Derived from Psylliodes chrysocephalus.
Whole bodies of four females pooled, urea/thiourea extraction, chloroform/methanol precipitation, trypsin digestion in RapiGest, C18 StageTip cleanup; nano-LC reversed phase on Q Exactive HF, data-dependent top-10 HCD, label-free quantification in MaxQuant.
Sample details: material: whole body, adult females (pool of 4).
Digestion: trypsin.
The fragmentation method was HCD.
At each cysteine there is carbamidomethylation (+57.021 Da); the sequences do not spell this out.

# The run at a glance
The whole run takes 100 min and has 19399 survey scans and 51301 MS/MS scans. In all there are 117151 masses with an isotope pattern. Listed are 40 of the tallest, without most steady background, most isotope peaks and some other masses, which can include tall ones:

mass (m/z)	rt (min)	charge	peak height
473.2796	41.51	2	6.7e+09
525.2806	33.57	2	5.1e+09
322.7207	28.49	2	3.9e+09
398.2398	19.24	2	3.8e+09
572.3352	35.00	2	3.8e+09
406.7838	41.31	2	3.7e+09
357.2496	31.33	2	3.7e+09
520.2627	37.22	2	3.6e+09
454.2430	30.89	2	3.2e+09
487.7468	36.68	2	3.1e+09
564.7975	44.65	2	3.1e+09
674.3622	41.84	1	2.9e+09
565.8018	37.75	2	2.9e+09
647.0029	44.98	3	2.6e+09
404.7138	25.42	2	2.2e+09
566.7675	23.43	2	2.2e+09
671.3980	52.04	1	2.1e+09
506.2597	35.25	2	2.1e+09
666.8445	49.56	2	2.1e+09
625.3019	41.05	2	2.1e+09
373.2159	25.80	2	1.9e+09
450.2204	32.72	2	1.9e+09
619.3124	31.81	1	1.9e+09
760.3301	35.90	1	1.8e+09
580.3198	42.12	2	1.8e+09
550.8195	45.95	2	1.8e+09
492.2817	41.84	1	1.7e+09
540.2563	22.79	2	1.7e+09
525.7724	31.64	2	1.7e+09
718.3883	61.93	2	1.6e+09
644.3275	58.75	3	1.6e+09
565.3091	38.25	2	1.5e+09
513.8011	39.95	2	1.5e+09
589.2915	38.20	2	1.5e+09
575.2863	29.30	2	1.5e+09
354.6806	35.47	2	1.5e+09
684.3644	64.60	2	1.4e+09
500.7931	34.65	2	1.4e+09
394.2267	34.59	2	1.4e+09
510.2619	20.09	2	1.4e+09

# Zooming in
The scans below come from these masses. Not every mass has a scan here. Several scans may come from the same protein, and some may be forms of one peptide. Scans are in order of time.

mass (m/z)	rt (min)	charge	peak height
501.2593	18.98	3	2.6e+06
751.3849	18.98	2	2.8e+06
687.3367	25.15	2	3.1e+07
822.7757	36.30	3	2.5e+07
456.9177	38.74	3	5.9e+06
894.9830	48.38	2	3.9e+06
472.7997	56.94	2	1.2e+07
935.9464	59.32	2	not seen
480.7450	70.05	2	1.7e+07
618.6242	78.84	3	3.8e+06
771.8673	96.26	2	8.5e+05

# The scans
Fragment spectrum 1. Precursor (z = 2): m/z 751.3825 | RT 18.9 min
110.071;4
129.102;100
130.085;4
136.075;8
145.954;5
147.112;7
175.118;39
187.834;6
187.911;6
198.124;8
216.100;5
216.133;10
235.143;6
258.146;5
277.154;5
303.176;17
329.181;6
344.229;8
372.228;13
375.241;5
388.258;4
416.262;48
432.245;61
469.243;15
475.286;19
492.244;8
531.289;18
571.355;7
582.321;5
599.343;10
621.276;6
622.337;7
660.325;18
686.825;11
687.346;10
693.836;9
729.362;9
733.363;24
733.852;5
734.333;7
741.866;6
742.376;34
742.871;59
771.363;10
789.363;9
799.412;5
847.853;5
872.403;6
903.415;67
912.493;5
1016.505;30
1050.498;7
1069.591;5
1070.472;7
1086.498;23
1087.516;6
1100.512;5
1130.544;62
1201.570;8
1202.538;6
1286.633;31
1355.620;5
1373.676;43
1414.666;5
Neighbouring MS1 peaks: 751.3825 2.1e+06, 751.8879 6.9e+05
Likeliest peptide: KSGVNINEEDIQR
ID confidence: very strong
Alternative assignments: nothing close
Matched peaks:
- y1, 175.118
- y2, 303.176
- y3, 416.262
- y4, 531.289
- y5, 660.325
- y6, 789.363
- y7, 903.415
- y8, 1016.505
- y9, 1130.544
- y11, 1286.633
- y12, 1373.676
- y12²⁺, 687.346
- b2, 216.133
- b4, 372.228
- b6, 599.343
- b10, 1086.498
- y6-H2O, 771.363
- b2-H2O, 198.124
- b5-NH3, 469.243
- b6-NH3, 582.321
- a4, 344.229
- a6, 571.355
- precursor-H2O²⁺, 742.376
- precursor-NH3²⁺, 742.871

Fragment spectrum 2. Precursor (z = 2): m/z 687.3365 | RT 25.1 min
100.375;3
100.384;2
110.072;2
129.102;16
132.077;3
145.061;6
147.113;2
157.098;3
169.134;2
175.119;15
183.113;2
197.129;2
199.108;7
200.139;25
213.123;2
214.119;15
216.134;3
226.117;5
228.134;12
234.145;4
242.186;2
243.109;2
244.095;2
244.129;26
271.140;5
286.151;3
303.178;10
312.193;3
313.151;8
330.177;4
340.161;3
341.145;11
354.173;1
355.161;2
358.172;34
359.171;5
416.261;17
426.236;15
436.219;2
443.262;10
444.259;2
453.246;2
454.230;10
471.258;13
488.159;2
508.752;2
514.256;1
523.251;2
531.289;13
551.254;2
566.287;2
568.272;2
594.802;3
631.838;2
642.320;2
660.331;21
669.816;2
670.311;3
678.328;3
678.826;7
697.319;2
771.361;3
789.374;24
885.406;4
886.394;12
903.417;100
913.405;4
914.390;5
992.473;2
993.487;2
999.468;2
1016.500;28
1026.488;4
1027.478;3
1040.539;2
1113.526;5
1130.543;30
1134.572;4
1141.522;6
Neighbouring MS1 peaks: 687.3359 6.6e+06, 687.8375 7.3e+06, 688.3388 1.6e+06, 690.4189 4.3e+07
Relative to scan 1, the neutral mass is about 128.09 Da lighter. Recurring here: scan 1's y2, y3, y4, y5, y6, y7, y8 and y9. Shifted by that mass: that scan's b4 to 244.129 (b3 here), b6 to 471.258 (b5 here).
Likeliest peptide: SGVNINEEDIQR
ID confidence: very strong
Alternative assignments: nothing close
Matched peaks:
- y1, 175.119
- y2, 303.178
- y3, 416.261
- y4, 531.289
- y5, 660.331
- y6, 789.374
- y7, 903.417
- y8, 1016.500
- y8²⁺, 508.752
- y9, 1130.543
- b2, 145.061
- b3, 244.129
- b4, 358.172
- b5, 471.258
- y2-NH3, 286.151
- y5-H2O, 642.320
- y6-H2O, 771.361
- y7-H2O, 885.406
- y7-NH3, 886.394
- y8-NH3, 999.468
- y9-NH3, 1113.526
- b3-H2O, 226.117
- b4-H2O, 340.161
- b4-NH3, 341.145
- b5-H2O, 453.246
- b5-NH3, 454.230
- b6-NH3, 568.272
- b7-NH3, 697.319
- a3, 216.134
- a4, 330.177
- a5, 443.262
- precursor-H2O²⁺, 678.328
- precursor-NH3²⁺, 678.826
- int. GV-CO, 129.102
- int. GV, 157.098
- int. NI-CO, 200.139
- int. VN, 214.119
- int. NI, 228.134
- int. NE, 244.095
- int. GVN, 271.140
- int. NEED, 488.159

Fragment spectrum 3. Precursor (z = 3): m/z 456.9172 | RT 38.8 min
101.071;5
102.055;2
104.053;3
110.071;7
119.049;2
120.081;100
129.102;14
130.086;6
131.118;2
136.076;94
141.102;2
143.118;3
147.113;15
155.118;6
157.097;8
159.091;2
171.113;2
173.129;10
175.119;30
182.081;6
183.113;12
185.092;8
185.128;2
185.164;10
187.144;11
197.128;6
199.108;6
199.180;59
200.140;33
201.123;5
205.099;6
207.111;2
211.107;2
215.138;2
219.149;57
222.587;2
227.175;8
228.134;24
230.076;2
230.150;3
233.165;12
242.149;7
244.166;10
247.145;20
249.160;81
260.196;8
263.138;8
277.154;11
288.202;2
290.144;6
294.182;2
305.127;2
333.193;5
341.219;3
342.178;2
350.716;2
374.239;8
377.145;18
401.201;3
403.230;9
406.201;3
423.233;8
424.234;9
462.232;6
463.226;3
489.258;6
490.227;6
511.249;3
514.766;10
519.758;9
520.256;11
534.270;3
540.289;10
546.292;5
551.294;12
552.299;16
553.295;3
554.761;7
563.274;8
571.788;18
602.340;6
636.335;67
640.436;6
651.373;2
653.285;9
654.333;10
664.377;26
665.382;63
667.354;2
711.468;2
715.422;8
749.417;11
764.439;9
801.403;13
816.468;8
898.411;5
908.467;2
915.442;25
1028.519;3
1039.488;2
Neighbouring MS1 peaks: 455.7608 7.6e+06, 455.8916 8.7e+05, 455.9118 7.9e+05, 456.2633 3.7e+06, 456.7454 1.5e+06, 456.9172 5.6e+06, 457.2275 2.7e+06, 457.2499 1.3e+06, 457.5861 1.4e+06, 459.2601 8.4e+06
Likeliest peptide: LINLNFNHIDR
ID confidence: very strong
Alternative assignments: nothing close
Matched peaks:
- y1, 175.119
- y2, 290.144
- y3, 403.230
- y4, 540.289
- y5, 654.333
- y6, 801.403
- y6²⁺, 401.201
- y7, 915.442
- y8, 1028.519
- y8²⁺, 514.766
- y9²⁺, 571.788
- b2, 227.175
- b3, 341.219
- b6, 715.422
- y7-NH3, 898.411
- y9-NH3²⁺, 563.274
- a2, 199.180
- int. NLN, 342.178
- Imm-H, 110.071
- Imm-F, 120.081

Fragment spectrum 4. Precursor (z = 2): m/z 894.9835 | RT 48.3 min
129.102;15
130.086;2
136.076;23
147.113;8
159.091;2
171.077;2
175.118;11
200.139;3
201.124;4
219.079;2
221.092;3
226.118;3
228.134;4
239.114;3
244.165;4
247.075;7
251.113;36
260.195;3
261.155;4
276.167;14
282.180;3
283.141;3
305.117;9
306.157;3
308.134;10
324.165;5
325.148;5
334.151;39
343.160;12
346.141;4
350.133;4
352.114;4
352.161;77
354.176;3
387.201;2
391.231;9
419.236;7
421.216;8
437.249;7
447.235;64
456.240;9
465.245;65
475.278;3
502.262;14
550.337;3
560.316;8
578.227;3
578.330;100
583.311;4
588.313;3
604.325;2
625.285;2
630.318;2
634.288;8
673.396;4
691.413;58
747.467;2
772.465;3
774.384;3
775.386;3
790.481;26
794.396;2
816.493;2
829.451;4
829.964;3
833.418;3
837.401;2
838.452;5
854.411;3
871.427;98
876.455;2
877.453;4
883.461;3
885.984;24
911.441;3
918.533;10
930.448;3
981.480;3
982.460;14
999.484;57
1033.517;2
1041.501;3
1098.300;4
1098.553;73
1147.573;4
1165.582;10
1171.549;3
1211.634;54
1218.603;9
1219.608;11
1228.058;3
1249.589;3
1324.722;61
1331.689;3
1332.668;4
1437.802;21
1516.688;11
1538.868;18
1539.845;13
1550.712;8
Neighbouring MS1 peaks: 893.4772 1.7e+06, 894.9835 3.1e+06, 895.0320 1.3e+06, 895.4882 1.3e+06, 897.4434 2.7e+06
Likeliest peptide: (+42.01)-AHTILLVQPGTNPETR
ID confidence: very strong
Alternative assignments: nothing close
Matched peaks:
- y1, 175.118
- y2, 276.167
- y4, 502.262
- y8, 871.427
- y9, 999.484
- y10, 1098.553
- y11, 1211.634
- y12, 1324.722
- y13, 1437.802
- y15²⁺, 838.452
- b2, 251.113
- b3, 352.161
- b4, 465.245
- b5, 578.330
- b6, 691.413
- b7, 790.481
- b8, 918.533
- y3-H2O, 387.201
- y9-H2O, 981.480
- y9-NH3, 982.460
- y15-H2O²⁺, 829.451
- b3-H2O, 334.151
- b4-H2O, 447.235
- b5-H2O, 560.316
- b6-H2O, 673.396
- b7-H2O, 772.465
- a3, 324.165
- a4, 437.249
- a5, 550.337
- precursor-H2O²⁺, 885.984
- int. VQ-CO, 200.139
- int. QP, 226.118
- int. VQ, 228.134
- int. HT, 239.114
- int. QPG, 283.141

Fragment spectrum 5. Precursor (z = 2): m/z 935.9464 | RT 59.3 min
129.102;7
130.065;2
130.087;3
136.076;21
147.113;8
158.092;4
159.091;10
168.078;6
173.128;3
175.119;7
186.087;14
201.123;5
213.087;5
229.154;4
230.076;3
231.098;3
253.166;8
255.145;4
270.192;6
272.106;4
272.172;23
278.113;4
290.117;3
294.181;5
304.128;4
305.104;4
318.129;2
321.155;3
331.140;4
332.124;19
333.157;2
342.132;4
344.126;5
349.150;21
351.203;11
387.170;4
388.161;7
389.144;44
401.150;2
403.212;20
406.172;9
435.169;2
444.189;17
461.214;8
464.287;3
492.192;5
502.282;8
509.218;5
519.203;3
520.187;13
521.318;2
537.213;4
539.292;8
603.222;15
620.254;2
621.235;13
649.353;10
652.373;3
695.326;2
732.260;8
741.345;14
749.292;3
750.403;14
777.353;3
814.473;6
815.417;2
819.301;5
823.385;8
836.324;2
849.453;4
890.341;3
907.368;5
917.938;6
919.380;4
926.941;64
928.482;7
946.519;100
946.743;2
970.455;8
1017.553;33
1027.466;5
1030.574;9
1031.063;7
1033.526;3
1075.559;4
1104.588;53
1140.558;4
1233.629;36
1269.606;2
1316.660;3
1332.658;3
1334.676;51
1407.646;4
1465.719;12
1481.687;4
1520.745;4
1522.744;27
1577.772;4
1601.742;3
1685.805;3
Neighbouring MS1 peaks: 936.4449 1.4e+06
Likeliest peptide: QGYGMTESAPVTFVMPR
ID confidence: very strong
Alternative assignments: nothing close
Matched peaks:
- y1, 175.119
- y2, 272.172
- y3, 403.212
- y4, 502.282
- y5, 649.353
- y6, 750.403
- y8, 946.519
- y9, 1017.553
- y10, 1104.588
- y11, 1233.629
- y12, 1334.676
- y13, 1465.719
- y14, 1522.744
- y15, 1685.805
- b2, 186.087
- b3, 349.150
- b4, 406.172
- b5, 537.213
- y2-NH3, 255.145
- y12-H2O, 1316.660
- b2-H2O, 168.078
- b3-H2O, 331.140
- b3-NH3, 332.124
- b4-H2O, 388.161
- b4-NH3, 389.144
- b5-H2O, 519.203
- b5-NH3, 520.187
- b6-H2O, 620.254
- b6-NH3, 621.235
- b7-H2O, 749.292
- b8-H2O, 836.324
- b9-H2O, 907.368
- a2, 158.092
- a3, 321.155
- a5, 509.218
- precursor-H2O²⁺, 926.941
- int. VT-CO, 173.128
- int. VT, 201.123
- int. TE-H2O, 213.087
- int. TE, 231.098
- int. GMT-H2O, 272.106
- int. GYG, 278.113
- int. GMT, 290.117
- int. TES, 318.129
- Imm-Y, 136.076

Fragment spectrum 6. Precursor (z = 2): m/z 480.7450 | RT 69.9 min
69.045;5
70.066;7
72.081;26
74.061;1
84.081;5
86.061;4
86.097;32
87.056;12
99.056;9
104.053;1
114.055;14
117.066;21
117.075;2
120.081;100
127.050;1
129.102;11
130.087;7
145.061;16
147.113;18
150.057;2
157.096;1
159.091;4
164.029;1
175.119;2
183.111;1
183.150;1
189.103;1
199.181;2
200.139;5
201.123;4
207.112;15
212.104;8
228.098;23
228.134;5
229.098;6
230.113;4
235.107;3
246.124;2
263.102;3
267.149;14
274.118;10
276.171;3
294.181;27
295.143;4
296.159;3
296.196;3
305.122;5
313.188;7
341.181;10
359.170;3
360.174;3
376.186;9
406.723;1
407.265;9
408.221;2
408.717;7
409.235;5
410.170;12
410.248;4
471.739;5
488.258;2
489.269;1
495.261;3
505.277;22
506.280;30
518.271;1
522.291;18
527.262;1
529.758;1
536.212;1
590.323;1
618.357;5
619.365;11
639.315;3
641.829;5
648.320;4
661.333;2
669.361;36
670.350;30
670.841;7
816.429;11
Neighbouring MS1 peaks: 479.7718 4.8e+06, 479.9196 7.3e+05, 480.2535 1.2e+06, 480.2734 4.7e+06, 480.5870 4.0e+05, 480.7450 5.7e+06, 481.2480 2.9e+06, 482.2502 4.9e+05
Likeliest peptide: GSFFDIFK
ID confidence: very strong
Alternative assignments: nothing close
Matched peaks:
- y1, 147.113
- y2, 294.181
- y3, 407.265
- y4, 522.291
- y5, 669.361
- y6, 816.429
- y6²⁺, 408.717
- b2, 145.061
- y1-H2O, 129.102
- y1-NH3, 130.087
- y2-H2O, 276.171
- b2-H2O, 127.050
- b3-H2O, 274.118
- b5-H2O, 536.212
- a2, 117.066
- precursor-H2O²⁺, 471.739
- int. SF-CO, 207.112
- int. SF, 235.107
- int. FD, 263.102
- int. FF-CO, 267.149
- int. FF, 295.143
- int. FDI, 376.186
- int. FFD, 410.170
- Imm-K-NH3, 84.081
- Imm-L/I, 86.097
- Imm-F, 120.081

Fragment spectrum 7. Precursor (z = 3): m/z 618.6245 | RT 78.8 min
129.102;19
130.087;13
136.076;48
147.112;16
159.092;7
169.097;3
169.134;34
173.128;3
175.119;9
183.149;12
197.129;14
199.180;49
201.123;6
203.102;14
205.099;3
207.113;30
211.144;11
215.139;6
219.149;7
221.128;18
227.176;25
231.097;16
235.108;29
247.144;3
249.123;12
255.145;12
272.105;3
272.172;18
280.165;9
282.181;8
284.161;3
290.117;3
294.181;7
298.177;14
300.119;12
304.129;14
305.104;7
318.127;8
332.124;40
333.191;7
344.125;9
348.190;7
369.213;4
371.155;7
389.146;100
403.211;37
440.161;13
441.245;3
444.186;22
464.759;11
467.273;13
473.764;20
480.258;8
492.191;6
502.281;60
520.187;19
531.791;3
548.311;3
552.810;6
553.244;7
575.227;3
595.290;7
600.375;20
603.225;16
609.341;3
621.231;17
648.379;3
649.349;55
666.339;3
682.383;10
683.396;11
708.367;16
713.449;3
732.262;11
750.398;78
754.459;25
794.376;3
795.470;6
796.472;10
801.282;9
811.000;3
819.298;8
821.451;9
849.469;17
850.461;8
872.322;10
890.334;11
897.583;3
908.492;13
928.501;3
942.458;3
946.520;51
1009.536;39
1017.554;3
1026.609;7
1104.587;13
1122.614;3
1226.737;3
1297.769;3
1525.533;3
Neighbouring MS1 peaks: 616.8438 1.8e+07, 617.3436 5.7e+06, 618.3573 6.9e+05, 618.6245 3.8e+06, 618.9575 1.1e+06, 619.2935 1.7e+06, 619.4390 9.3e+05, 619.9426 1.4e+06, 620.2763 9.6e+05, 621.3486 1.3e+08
Relative to scan 5, the neutral mass is about 17.03 Da lighter. Recurring here: that scan's y2, y3, y4, y5, y6, y8, y9 and y10. Shifted by that mass: that scan's b3 to 332.124, b4 to 389.146, b5 to 520.187.
Likeliest peptide: (-17.03)-QGYGMTESAPVTFVMPR
ID confidence: very strong
Alternative assignments: nothing close
Matched peaks:
- y1, 175.119
- y2, 272.172
- y3, 403.211
- y4, 502.281
- y5, 649.349
- y6, 750.398
- y7, 849.469
- y8, 946.520
- y8²⁺, 473.764
- y9, 1017.554
- y10, 1104.587
- b3, 332.124
- b4, 389.146
- b5, 520.187
- b6, 621.231
- y2-NH3, 255.145
- y8-H2O, 928.501
- y8-H2O²⁺, 464.759
- b6-H2O, 603.225
- b7-H2O, 732.262
- b8-H2O, 819.298
- b9-H2O, 890.334
- a3, 304.129
- a5, 492.191
- int. AP, 169.097
- int. PV-CO, 169.134
- int. VT-CO, 173.128
- int. PV, 197.129
- int. VT, 201.123
- int. TE-CO, 203.102
- int. FV-CO, 219.149
- int. TF-CO, 221.128
- int. TE, 231.097
- int. FV, 247.144
- int. TF, 249.123
- int. GMT-H2O, 272.105
- int. PVT-H2O, 280.165
- int. GMT, 290.117
- int. PVT, 298.177
- int. TES-H2O, 300.119
- int. TES, 318.127
- int. VTF, 348.190
- int. APVT, 369.213
- Imm-Y, 136.076

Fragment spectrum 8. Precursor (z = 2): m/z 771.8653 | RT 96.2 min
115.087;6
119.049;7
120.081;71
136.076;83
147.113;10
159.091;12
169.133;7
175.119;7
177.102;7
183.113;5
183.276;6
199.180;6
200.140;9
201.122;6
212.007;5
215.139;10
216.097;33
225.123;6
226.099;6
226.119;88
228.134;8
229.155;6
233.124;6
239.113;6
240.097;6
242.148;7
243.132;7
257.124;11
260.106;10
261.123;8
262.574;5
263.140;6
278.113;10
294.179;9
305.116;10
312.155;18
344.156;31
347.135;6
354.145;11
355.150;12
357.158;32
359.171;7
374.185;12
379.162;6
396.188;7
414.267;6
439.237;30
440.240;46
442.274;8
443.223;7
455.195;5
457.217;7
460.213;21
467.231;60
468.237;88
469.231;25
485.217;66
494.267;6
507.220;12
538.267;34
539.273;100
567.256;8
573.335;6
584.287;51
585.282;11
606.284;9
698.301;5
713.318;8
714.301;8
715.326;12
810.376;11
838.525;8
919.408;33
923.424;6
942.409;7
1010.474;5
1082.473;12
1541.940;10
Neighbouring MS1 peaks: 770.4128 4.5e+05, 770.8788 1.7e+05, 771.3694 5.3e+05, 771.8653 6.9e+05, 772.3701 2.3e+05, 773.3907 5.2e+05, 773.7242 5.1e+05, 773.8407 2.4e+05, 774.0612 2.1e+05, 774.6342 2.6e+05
Likeliest peptide: no peptide assigned

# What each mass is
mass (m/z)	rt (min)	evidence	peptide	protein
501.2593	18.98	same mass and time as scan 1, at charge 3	KSGVNINEEDIQR	Luciferin 4-monooxygenase (A0A9P0CUF8)
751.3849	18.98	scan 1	KSGVNINEEDIQR	Luciferin 4-monooxygenase (A0A9P0CUF8)
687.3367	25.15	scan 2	SGVNINEEDIQR	Luciferin 4-monooxygenase (A0A9P0CUF8)
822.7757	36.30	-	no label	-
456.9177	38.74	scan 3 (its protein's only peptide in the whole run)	LINLNFNHIDR	Uncharacterized protein (A0A9P0CUD5) (rests on one peptide)
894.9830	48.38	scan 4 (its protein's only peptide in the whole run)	(+42.01)-AHTILLVQPGTNPETR	Enhancer of rudimentary homolog (A0A9P0GKF1) (rests on one peptide)
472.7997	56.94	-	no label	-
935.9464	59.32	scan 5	QGYGMTESAPVTFVMPR	Luciferin 4-monooxygenase (A0A9P0CUF8)
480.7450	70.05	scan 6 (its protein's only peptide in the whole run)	GSFFDIFK	Major facilitator superfamily (MFS) profile domain-containing protein (A0A9P0GIY1) (rests on one peptide)
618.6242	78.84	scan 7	(-17.03)-QGYGMTESAPVTFVMPR	Luciferin 4-monooxygenase (A0A9P0CUF8)
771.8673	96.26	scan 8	no label	-

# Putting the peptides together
- Scans 1, 2, 5 and 7: 3 peptides of Luciferin 4-monooxygenase (PSYICH_LOCUS7509, A0A9P0CUF8). These scans cover residues 394-410 and 546-558 of its 597 residues.